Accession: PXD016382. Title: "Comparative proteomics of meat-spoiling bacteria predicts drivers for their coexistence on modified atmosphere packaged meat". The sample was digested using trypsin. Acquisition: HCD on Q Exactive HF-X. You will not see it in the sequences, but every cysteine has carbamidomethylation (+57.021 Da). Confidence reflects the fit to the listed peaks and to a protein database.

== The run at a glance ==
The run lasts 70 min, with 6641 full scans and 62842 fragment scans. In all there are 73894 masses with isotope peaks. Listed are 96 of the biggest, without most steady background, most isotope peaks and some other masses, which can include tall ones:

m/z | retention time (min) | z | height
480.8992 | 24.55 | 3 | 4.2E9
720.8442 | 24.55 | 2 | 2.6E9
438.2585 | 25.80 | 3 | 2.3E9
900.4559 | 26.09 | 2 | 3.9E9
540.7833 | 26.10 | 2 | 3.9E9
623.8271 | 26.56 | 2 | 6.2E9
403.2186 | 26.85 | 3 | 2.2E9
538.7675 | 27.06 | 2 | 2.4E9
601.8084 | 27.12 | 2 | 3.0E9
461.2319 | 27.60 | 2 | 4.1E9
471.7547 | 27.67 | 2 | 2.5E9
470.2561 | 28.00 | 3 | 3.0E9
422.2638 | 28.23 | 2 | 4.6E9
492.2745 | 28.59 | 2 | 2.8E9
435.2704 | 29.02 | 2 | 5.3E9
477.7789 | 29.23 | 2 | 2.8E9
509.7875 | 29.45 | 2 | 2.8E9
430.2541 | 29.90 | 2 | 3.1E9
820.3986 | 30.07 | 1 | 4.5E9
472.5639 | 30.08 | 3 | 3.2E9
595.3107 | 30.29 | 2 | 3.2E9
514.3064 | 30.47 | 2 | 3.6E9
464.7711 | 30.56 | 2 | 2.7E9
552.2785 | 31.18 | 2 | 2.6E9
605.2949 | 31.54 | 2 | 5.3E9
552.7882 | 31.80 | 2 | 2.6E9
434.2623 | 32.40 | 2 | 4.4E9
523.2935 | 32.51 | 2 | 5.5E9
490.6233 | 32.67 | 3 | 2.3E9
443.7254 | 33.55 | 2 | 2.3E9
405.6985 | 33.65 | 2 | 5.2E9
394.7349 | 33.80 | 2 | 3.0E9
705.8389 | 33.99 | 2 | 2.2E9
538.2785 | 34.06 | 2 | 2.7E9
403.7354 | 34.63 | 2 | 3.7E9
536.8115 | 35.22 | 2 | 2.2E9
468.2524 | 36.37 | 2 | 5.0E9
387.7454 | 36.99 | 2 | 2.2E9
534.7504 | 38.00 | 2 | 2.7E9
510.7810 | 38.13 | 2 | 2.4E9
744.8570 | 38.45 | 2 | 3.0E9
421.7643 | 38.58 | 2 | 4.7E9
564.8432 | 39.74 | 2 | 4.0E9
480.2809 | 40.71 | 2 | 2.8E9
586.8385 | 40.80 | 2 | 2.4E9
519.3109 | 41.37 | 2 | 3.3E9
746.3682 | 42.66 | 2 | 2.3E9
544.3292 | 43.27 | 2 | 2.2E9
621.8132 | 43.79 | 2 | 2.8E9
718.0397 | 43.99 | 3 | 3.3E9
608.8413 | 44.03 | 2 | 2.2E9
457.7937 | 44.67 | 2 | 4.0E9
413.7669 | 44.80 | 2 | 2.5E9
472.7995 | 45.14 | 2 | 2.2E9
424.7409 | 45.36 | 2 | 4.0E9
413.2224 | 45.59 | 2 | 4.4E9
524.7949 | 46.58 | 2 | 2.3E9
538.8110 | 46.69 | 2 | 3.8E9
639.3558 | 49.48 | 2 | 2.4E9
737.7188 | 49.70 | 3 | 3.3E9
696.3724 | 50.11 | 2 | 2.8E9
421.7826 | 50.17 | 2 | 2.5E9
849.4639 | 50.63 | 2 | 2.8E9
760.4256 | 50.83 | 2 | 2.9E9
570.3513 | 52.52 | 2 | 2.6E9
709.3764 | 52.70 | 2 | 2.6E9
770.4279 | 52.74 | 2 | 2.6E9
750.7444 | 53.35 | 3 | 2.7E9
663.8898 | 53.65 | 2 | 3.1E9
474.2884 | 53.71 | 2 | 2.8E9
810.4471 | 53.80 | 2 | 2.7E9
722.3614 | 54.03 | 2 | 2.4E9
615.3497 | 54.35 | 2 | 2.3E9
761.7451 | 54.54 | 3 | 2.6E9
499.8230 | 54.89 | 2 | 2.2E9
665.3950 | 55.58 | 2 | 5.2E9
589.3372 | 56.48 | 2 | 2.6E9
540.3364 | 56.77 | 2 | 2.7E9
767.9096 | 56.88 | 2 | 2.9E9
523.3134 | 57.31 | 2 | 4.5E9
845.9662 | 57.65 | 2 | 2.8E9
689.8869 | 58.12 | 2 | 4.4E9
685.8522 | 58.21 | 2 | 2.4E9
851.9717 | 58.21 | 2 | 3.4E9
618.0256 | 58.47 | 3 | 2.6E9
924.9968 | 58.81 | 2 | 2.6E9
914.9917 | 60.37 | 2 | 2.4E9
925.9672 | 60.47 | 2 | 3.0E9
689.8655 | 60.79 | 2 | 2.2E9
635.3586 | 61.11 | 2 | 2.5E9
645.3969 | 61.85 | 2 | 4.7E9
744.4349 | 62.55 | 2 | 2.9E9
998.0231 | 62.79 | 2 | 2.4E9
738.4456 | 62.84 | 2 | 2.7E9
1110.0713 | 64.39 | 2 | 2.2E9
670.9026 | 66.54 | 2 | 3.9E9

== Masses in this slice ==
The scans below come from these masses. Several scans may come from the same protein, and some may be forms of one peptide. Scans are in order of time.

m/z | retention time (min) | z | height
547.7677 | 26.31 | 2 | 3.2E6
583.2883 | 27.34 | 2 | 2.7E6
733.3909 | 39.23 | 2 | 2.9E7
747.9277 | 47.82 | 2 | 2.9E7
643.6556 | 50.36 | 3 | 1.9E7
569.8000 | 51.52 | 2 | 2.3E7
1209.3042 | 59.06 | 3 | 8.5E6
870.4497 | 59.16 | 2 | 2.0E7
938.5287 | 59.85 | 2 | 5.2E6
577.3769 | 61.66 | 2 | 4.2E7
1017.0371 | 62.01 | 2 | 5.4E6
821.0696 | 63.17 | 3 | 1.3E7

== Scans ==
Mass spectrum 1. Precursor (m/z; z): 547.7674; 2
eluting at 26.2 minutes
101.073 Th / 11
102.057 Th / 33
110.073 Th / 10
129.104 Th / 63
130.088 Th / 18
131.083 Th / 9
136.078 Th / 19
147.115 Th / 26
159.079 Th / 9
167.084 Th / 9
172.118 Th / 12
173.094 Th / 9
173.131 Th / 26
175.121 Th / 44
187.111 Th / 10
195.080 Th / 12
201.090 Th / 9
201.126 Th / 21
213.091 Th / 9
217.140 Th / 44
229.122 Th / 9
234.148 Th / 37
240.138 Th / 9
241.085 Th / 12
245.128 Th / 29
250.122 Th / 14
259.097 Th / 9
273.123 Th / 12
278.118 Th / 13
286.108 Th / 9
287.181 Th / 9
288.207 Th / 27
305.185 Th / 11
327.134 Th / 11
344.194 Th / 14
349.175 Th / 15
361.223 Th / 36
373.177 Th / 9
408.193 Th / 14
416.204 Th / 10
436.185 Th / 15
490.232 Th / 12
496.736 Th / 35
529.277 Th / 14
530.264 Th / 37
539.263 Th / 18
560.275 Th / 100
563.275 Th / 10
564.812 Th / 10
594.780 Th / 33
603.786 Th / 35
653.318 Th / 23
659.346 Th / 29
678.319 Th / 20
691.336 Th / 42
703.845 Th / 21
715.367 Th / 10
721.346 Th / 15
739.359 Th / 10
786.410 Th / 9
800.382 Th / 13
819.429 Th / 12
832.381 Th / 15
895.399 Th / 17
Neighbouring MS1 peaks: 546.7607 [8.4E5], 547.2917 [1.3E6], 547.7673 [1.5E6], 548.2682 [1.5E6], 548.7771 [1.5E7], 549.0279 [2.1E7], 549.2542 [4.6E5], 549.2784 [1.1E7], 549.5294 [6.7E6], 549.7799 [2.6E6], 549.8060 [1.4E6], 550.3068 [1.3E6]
Suggested sequence: ASNYVPNN(+0.98)SK [very likely]
Matched peaks: 129.104 (y1-H2O), 130.088 (y1-NH3), 131.083 (a2), 136.078 (immonium Y), 147.115 (y1), 159.079 (b2), 234.148 (y2), 245.128 (a3), 273.123 (b3), 327.134 (internal PNN(+0.98)), 349.175 (y3), 408.193 (a4), 436.185 (b4), 560.275 (y5), 659.346 (y6)

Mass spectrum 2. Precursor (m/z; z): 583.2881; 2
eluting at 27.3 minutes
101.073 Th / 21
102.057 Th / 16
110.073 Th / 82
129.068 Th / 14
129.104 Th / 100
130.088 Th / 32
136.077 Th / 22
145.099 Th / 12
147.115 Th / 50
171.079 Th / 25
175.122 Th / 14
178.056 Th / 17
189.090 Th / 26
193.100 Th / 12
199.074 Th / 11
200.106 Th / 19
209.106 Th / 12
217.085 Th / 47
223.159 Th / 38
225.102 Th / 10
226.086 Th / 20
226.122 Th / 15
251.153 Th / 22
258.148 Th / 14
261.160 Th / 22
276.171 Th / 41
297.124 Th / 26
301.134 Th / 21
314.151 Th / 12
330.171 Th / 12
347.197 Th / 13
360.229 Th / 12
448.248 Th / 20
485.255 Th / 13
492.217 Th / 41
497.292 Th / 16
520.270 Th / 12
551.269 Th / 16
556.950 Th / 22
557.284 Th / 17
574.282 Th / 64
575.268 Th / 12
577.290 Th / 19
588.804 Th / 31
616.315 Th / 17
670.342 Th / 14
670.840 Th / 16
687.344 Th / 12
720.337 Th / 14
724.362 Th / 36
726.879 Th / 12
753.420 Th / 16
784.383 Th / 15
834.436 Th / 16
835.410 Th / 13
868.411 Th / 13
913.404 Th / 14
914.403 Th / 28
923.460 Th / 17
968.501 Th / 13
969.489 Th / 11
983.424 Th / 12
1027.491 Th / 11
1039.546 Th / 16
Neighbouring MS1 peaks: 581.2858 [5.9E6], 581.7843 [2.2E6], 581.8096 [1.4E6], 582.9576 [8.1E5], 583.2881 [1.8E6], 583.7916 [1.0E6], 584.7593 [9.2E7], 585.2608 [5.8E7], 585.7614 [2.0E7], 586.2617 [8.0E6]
Suggested sequence: QNAQFETAEK [near certain]
Matched peaks: 101.073 (a1), 102.057 (immonium E), 129.104 (y1-H2O), 130.088 (y1-NH3), 147.115 (y1), 225.102 (b2-H2O), 226.086 (b2-NH3), 258.148 (y2-H2O), 297.124 (b3-NH3), 314.151 (b3), 330.171 (y3-NH3), 347.197 (y3), 448.248 (y4), 574.282 (p-H2O^2+), 577.290 (y5), 724.362 (y6), 923.460 (y8)

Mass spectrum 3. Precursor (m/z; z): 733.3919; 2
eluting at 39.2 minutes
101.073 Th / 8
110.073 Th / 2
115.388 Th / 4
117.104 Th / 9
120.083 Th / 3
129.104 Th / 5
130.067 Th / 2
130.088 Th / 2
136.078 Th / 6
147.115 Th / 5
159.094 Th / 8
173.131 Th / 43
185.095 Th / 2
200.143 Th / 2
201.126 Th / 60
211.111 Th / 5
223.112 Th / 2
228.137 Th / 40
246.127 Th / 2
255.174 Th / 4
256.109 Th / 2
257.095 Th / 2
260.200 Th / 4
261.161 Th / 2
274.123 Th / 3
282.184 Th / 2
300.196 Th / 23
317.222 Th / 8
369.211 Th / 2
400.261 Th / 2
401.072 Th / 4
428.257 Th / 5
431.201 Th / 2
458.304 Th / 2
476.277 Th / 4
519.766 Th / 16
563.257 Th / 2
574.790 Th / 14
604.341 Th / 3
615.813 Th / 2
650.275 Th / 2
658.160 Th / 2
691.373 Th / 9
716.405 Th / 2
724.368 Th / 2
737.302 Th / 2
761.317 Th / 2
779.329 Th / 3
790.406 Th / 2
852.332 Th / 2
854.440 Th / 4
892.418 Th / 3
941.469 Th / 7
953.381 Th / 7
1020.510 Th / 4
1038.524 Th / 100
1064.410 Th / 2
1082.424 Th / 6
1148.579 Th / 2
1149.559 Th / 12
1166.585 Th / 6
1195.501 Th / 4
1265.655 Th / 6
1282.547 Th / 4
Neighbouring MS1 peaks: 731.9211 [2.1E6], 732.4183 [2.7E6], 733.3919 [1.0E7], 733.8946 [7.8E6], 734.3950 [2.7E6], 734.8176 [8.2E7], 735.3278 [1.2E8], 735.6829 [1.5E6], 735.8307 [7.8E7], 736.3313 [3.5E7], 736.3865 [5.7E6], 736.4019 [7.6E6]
Suggested sequence: SIVQPSYSQSELK [near certain]
Matched peaks: 101.073 (immonium Q), 129.104 (y1-H2O), 130.088 (y1-NH3), 136.078 (immonium Y), 147.115 (y1), 173.131 (a2), 185.095 (internal PS), 200.143 (internal VQ-CO), 201.126 (b2), 228.137 (internal VQ), 260.200 (y2), 282.184 (b3-H2O), 300.196 (b3), 400.261 (a4), 428.257 (b4), 476.277 (y4), 519.766 (y9^2+), 563.257 (internal PSYSQ), 574.790 (y10-H2O^2+), 604.341 (y5), 691.373 (y6), 854.440 (y7), 941.469 (y8), 1020.510 (y9-H2O), 1038.524 (y9), 1148.579 (y10-H2O), 1149.559 (y10-NH3), 1166.585 (y10), 1265.655 (y11)

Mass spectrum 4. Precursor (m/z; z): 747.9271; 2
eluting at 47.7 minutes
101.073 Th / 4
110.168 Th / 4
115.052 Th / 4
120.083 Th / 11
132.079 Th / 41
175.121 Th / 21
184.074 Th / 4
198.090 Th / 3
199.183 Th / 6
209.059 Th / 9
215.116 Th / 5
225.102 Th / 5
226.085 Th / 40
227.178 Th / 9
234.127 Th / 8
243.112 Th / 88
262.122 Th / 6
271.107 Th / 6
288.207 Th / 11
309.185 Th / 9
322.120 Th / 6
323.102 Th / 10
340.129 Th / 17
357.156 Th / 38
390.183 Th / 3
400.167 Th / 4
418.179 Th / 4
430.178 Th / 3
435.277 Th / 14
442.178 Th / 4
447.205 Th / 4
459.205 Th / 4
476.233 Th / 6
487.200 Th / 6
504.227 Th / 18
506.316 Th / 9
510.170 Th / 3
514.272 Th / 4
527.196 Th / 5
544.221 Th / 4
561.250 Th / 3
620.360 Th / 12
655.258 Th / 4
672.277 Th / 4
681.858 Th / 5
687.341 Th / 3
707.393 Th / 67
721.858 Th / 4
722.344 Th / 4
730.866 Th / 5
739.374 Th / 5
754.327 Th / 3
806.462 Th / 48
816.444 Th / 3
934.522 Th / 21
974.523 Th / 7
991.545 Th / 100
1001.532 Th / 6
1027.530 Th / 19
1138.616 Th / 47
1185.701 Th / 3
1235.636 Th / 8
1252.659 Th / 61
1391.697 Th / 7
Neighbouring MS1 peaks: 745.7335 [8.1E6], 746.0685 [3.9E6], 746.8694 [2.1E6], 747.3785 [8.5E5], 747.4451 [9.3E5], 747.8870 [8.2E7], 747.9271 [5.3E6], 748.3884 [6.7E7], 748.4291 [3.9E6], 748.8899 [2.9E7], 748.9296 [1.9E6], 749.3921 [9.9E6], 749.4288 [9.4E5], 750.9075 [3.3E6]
Suggested sequence: LILQPNIGEENVR [very likely]
Matched peaks: 175.121 (y1), 199.183 (a2), 227.178 (b2), 514.272 (y9^2+), 1027.530 (y9)

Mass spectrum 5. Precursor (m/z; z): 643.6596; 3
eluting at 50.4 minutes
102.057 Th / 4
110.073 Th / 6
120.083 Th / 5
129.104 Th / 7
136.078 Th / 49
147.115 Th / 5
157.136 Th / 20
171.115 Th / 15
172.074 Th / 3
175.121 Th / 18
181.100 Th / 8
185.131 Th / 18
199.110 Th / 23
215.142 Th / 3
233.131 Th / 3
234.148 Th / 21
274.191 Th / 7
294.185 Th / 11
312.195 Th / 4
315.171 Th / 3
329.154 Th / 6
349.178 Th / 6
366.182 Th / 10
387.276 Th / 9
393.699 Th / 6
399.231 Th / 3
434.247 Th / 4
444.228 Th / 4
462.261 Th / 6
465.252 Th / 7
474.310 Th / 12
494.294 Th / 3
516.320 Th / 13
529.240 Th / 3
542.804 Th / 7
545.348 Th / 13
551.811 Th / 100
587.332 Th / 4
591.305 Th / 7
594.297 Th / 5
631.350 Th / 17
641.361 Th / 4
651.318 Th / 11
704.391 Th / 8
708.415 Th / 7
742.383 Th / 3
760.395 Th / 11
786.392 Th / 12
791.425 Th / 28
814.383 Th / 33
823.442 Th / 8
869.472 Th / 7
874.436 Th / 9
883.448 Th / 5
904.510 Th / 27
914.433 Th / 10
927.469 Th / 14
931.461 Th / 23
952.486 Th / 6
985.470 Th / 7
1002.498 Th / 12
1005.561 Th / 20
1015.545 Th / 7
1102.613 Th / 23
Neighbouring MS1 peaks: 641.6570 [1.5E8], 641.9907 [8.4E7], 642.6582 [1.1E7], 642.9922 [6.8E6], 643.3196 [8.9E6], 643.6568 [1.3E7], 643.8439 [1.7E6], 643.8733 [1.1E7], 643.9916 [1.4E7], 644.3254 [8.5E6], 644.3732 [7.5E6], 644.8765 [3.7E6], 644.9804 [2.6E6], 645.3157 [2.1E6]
Suggested sequence: DLHVEGYLAGNEDELVR [near certain]
Matched peaks: 102.057 (immonium E), 110.073 (immonium H), 136.078 (immonium Y), 175.121 (y1), 233.131 (b4^2+), 274.191 (y2), 366.182 (b3), 387.276 (y3), 465.252 (b4), 516.320 (y4), 594.297 (b5), 631.350 (y5), 651.318 (b6), 742.383 (y6-H2O), 760.395 (y6), 786.392 (a7), 814.383 (b7), 874.436 (y7), 914.433 (y8-NH3), 927.469 (b8), 931.461 (y8), 985.470 (y9-NH3), 1002.498 (y9)
Likely also present: YPSYHQSLEDYASVLR/3 at m/z 643.32, with 474.310 (y4), 545.348 (y5), 708.415 (y6), 823.442 (y7), 952.486 (y8)

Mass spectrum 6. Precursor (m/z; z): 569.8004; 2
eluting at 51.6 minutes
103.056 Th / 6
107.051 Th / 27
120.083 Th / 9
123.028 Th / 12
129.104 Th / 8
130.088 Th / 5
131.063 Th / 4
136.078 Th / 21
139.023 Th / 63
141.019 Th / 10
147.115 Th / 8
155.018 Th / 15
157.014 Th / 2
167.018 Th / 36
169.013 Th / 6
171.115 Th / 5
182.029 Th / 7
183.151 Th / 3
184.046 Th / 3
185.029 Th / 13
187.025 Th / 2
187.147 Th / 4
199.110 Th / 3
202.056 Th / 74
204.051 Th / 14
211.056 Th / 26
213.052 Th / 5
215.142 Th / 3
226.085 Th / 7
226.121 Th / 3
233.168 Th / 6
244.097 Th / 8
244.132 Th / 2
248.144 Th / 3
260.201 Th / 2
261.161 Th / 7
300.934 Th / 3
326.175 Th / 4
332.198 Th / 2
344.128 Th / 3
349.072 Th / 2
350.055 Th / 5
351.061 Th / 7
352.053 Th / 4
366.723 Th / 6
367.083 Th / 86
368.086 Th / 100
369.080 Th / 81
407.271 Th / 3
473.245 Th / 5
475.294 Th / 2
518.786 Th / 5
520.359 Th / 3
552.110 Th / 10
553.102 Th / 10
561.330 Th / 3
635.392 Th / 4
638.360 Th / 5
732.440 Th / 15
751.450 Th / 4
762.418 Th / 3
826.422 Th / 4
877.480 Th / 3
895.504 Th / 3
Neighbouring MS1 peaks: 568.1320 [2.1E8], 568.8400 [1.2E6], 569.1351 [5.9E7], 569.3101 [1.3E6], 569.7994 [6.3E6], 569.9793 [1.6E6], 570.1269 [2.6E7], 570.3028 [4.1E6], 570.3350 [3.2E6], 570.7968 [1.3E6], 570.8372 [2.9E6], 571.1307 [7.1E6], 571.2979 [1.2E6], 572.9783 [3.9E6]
Suggested sequence: ENYPDLFIK [very likely]
Matched peaks: 120.083 (immonium F), 129.104 (y1-H2O), 130.088 (y1-NH3), 136.078 (immonium Y), 147.115 (y1), 226.085 (b2-H2O), 244.097 (b2), 260.201 (y2), 366.723 (y6^2+), 407.271 (y3), 520.359 (y4), 732.440 (y6), 895.504 (y7)

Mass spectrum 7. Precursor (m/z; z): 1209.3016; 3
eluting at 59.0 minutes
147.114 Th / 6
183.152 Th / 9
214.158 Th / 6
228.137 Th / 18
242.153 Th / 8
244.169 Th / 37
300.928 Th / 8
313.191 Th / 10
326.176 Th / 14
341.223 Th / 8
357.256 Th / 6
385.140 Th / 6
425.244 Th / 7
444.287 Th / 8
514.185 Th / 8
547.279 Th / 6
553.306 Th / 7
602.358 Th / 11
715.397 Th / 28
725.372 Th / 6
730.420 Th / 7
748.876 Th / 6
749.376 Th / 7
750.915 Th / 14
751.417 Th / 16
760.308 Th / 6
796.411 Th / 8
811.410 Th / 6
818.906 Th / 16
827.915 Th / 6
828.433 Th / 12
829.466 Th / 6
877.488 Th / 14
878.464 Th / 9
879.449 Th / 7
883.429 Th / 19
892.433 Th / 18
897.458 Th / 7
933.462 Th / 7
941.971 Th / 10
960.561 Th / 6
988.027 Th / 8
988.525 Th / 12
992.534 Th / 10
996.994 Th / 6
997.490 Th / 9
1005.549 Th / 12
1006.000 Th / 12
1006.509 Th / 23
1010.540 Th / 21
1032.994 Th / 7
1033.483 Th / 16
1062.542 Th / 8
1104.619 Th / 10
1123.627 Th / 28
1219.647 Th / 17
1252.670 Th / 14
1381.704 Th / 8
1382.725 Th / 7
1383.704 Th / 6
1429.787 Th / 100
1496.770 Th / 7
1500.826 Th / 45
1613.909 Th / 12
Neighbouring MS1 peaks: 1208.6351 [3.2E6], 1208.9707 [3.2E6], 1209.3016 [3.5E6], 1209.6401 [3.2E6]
Suggested sequence: YPVLHDATIIEEDGTEVQIAPIDVQFQSASLPK as its M+2 isotope [near certain]
Matched peaks: 147.114 (y1), 214.158 (internal QI-CO), 228.137 (internal VQ), 242.153 (internal QI), 244.169 (y2), 313.191 (internal QIA), 326.176 (internal PID), 341.223 (internal VQI), 357.256 (y3), 425.244 (internal PIDV), 444.287 (y4), 553.306 (internal PIDVQ), 602.358 (y6), 715.397 (y13^2+), 725.372 (b6), 730.420 (y7), 748.876 (b13^2+), 749.376 (b13^2+ 13C), 750.915 (y14^2+), 751.417 (y14^2+ 13C), 796.411 (b7), 818.906 (b15-H2O^2+), 827.915 (b15^2+), 877.488 (y8), 879.449 (b8-H2O), 883.429 (b16-H2O^2+), 892.433 (b16^2+), 897.458 (b8), 941.971 (b17^2+), 988.525 (y9-NH3), 992.534 (b9-H2O), 996.994 (b18-H2O^2+), 997.490 (b18-NH3^2+), 1005.549 (y9), 1006.000 (b18^2+), 1006.509 (b18^2+ 13C), 1010.540 (b9), 1062.542 (b19^2+), 1104.619 (y10), 1123.627 (b10), 1219.647 (y11), 1252.670 (b11), 1429.787 (y13), 1500.826 (y14), 1613.909 (y15)

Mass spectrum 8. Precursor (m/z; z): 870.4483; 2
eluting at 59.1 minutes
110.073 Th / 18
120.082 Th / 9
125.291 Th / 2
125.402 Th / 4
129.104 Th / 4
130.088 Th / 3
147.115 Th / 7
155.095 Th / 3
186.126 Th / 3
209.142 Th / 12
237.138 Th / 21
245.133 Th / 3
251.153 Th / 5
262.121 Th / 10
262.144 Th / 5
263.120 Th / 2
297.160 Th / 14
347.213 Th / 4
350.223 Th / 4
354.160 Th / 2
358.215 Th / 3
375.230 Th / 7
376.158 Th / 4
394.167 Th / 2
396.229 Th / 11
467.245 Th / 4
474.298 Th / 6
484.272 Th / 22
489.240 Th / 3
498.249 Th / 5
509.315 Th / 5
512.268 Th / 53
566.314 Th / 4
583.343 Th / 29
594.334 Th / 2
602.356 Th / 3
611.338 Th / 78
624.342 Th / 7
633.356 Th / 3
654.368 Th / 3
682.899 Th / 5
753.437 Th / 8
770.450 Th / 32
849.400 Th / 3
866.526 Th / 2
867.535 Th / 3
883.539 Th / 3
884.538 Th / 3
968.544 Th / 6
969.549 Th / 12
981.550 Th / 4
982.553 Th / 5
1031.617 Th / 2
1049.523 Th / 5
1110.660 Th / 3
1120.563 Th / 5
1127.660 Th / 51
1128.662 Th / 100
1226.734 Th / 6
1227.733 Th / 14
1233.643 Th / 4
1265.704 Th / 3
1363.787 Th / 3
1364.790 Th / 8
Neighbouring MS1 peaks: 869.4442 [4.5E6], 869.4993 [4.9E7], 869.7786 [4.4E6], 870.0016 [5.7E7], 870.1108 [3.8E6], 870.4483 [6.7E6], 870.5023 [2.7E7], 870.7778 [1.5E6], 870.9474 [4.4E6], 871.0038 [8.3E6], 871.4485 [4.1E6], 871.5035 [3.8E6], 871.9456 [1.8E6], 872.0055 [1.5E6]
Suggested sequence: EYTILASLEAATSDQK [very likely]
Matched peaks: 129.104 (y1-H2O), 130.088 (y1-NH3), 147.115 (y1), 376.158 (b3-H2O), 394.167 (b3), 489.240 (b4-H2O), 849.400 (y8), 1049.523 (y10), 1120.563 (y11), 1233.643 (y12)
Likely also present: GGFIHVPFIPAQVLDK/2 at m/z 869.50, with 262.121 (b3), 262.144 (y2), 375.230 (y3), 474.298 (y4), 512.268 (b5), 602.356 (y5), 611.338 (b6), 770.450 (y7), 883.539 (y8), 968.544 (b9), 1127.660 (y10), 1226.734 (y11), 1363.787 (y12)

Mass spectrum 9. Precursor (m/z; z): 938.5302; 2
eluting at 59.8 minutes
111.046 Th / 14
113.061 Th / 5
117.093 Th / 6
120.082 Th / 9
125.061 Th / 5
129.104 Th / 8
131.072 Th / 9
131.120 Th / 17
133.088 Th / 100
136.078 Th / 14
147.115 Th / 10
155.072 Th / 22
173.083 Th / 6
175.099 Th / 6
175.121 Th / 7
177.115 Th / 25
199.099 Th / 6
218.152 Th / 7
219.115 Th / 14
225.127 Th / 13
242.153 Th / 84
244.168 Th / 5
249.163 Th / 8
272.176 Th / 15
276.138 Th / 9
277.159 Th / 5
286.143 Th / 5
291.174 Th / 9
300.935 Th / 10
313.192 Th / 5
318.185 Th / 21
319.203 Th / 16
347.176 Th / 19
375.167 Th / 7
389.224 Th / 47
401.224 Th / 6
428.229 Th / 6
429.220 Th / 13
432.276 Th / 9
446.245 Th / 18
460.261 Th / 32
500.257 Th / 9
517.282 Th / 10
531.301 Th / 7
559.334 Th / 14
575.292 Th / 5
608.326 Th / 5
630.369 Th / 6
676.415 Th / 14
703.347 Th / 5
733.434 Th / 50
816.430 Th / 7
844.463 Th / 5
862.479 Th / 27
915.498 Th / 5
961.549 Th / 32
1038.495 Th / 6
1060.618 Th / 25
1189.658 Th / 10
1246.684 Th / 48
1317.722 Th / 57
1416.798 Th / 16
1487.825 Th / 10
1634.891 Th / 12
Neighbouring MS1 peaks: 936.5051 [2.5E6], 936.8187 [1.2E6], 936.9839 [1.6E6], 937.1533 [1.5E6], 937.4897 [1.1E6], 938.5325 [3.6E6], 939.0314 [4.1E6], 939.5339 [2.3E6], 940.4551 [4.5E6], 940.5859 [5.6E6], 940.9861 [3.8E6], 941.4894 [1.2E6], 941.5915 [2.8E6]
Suggested sequence: IQFAVAGEVVEGPFLTAK [near certain]
Matched peaks: 120.082 (immonium F), 129.104 (y1-H2O), 147.115 (y1), 218.152 (y2), 219.115 (internal FA), 225.127 (b2-NH3), 242.153 (b2), 276.138 (internal QF), 286.143 (internal GEV), 318.185 (internal FAV), 319.203 (y3), 347.176 (internal QFA), 389.224 (b3), 446.245 (internal QFAV), 460.261 (b4), 559.334 (b5), 630.369 (b6), 676.415 (y6), 733.434 (y7), 816.430 (b8), 844.463 (y8-H2O), 862.479 (y8), 915.498 (b9), 961.549 (y9), 1060.618 (y10), 1189.658 (y11), 1246.684 (y12), 1317.722 (y13), 1416.798 (y14), 1487.825 (y15), 1634.891 (y16)

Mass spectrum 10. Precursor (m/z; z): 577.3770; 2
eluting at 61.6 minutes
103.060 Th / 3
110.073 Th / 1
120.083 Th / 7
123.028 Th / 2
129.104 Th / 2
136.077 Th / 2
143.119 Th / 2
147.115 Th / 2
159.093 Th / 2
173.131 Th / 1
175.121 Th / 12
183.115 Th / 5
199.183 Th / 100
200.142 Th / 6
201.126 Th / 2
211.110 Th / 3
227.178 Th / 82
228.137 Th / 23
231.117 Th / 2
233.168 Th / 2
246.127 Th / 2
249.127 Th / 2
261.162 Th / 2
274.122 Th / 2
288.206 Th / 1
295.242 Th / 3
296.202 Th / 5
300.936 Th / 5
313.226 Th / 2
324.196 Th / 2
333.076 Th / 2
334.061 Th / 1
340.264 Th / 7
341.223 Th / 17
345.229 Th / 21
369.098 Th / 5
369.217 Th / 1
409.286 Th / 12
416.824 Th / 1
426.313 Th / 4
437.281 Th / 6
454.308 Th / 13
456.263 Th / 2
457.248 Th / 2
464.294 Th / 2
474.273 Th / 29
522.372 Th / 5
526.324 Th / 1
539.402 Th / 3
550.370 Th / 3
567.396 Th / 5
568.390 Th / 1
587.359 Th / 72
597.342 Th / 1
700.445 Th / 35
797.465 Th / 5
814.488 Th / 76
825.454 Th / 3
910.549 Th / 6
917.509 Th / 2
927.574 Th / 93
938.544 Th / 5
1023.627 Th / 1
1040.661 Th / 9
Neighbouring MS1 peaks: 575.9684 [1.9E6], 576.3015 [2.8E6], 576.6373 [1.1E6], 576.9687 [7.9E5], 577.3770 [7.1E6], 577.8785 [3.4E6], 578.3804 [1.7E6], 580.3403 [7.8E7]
Suggested sequence: LLLNIIEGIR [near certain]
Matched peaks: 175.121 (y1), 199.183 (a2), 200.142 (internal LN-CO), 227.178 (b2), 228.137 (internal LN), 288.206 (y2), 340.264 (b3), 341.223 (internal LLN), 345.229 (y3), 426.313 (a4), 437.281 (b4-NH3), 454.308 (b4), 456.263 (y4-H2O), 457.248 (y4-NH3), 464.294 (y8^2+), 474.273 (y4), 539.402 (a5), 550.370 (b5-NH3), 567.396 (b5), 587.359 (y5), 700.445 (y6), 797.465 (y7-NH3), 814.488 (y7), 910.549 (y8-NH3), 927.574 (y8), 1023.627 (y9-NH3), 1040.661 (y9)

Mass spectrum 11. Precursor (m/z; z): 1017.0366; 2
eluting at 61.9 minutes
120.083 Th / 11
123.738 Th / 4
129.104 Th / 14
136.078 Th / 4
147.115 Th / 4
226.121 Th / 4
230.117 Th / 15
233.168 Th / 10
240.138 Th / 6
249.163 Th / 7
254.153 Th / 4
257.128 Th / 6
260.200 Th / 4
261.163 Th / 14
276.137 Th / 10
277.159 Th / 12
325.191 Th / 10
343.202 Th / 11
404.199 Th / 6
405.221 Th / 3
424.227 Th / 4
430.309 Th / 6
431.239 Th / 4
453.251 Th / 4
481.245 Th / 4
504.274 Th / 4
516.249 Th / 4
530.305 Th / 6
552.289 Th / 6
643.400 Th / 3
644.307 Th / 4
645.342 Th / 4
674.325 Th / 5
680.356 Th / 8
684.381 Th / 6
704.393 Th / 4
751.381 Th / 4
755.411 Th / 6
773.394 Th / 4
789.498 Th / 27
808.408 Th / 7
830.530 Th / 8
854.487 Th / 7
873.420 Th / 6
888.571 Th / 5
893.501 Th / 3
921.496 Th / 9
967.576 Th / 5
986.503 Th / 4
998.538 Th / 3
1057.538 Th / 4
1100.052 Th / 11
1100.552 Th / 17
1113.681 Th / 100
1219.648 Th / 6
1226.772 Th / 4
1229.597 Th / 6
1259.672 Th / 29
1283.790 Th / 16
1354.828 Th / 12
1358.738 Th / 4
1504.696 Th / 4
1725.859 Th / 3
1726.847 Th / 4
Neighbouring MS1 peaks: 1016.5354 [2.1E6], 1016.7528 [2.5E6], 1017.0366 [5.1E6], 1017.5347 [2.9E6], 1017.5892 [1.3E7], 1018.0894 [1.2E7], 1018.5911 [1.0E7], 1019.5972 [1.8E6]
Suggested sequence: TQLMEAVPMEVVSIDLEK as its M+1 isotope [very likely]
Matched peaks: 129.104 (y1-H2O), 147.115 (y1), 230.117 (b2), 325.191 (b3-H2O), 343.202 (b3), 504.274 (y4), 674.325 (b6), 704.393 (y6), 773.394 (b7), 1229.597 (b11), 1259.672 (y11), 1358.738 (y12)

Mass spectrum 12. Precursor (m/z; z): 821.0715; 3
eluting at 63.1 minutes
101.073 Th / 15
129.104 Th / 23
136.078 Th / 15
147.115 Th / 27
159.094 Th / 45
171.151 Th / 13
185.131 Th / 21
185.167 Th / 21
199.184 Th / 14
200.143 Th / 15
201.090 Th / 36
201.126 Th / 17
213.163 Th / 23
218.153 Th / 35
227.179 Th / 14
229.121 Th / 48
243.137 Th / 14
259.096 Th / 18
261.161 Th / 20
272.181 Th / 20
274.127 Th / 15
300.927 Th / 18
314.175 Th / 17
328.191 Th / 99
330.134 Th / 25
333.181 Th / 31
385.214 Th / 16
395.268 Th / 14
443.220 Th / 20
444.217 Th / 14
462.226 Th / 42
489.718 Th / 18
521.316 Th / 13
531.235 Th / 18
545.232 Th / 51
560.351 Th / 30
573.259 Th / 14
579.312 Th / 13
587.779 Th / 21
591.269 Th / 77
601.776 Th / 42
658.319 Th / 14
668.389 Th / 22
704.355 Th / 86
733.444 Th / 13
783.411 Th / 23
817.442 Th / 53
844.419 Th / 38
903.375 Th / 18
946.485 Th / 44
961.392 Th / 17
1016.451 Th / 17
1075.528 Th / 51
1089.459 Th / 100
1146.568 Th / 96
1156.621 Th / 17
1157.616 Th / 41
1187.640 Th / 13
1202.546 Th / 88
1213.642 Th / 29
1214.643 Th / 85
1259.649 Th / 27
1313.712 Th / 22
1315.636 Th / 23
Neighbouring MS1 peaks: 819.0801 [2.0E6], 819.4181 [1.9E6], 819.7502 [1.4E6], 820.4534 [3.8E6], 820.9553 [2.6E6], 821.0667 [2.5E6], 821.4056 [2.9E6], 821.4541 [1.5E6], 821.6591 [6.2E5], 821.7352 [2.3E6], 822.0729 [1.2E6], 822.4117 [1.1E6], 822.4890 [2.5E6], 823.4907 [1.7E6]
Suggested sequence: WLMDHDYQIIAEELLEEDAK [near certain]
Matched peaks: 101.073 (immonium Q), 129.104 (y1-H2O), 136.078 (immonium Y), 147.115 (y1), 159.094 (immonium W), 185.131 (internal IA), 199.184 (internal II-CO), 200.143 (y2-H2O), 201.090 (internal AE), 201.126 (y2-NH3), 218.153 (y2), 227.179 (internal II), 243.137 (internal EL), 259.096 (internal EE), 272.181 (a2), 314.175 (internal IAE), 330.134 (internal AEE), 333.181 (y3), 443.220 (internal IAEE), 444.217 (y4-H2O), 462.226 (y4), 545.232 (b8^2+), 573.259 (y5-H2O), 591.269 (y5), 601.776 (b9^2+), 658.319 (b10^2+), 704.355 (y6), 817.442 (y7), 946.485 (y8), 961.392 (b7), 1075.528 (y9), 1089.459 (b8), 1146.568 (y10), 1202.546 (b9), 1259.649 (y11), 1315.636 (b10)

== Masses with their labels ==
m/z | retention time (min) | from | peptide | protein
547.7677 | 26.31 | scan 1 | ASNYVPNN(+0.98)SK | tRNA (Adenine(22)-N(1))-methyltransferase TrmK (A0AAW9JZA4)
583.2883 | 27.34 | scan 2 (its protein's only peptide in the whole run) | QNAQFETAEK | WxL domain-containing protein (A0AAW9K3C7) (rests on one peptide)
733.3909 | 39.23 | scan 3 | SIVQPSYSQSELK | tRNA (Adenine(22)-N(1))-methyltransferase TrmK (A0AAW9JZA4)
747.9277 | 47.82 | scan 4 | LILQPNIGEENVR | tRNA (Adenine(22)-N(1))-methyltransferase TrmK (A0AAW9JZA4)
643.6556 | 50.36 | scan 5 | DLHVEGYLAGNEDELVR | rseP
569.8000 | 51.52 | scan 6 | ENYPDLFIK | tRNA (Adenine(22)-N(1))-methyltransferase TrmK (A0AAW9JZA4)
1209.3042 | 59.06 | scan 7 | YPVLHDATIIEEDGTEVQIAPIDVQFQSASLPK as its M+2 isotope | rseP
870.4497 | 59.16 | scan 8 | EYTILASLEAATSDQK | tRNA (Adenine(22)-N(1))-methyltransferase TrmK (A0AAW9JZA4)
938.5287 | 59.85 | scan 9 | IQFAVAGEVVEGPFLTAK | tRNA (Adenine(22)-N(1))-methyltransferase TrmK (A0AAW9JZA4)
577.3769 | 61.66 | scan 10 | LLLNIIEGIR | rseP
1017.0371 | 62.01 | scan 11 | TQLMEAVPMEVVSIDLEK as its M+1 isotope | rseP
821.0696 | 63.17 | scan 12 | WLMDHDYQIIAEELLEEDAK | tRNA (Adenine(22)-N(1))-methyltransferase TrmK (A0AAW9JZA4)

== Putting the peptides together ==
- Scans 1, 3, 4, 6, 8, 9 and 12: 7 peptides of tRNA (Adenine(22)-N(1))-methyltransferase TrmK (RAK27_04770, A0AAW9JZA4). These scans cover residues 13-22, 43-60, 121-133, 135-154, 164-176, 183-191 and 200-215 of its 233 residues.
- Scans 5, 7, 10 and 11: 4 peptides of Zinc metalloprotease (rseP, A0AAW9JS65). These scans cover residues 103-170 and 377-386 of its 423 residues.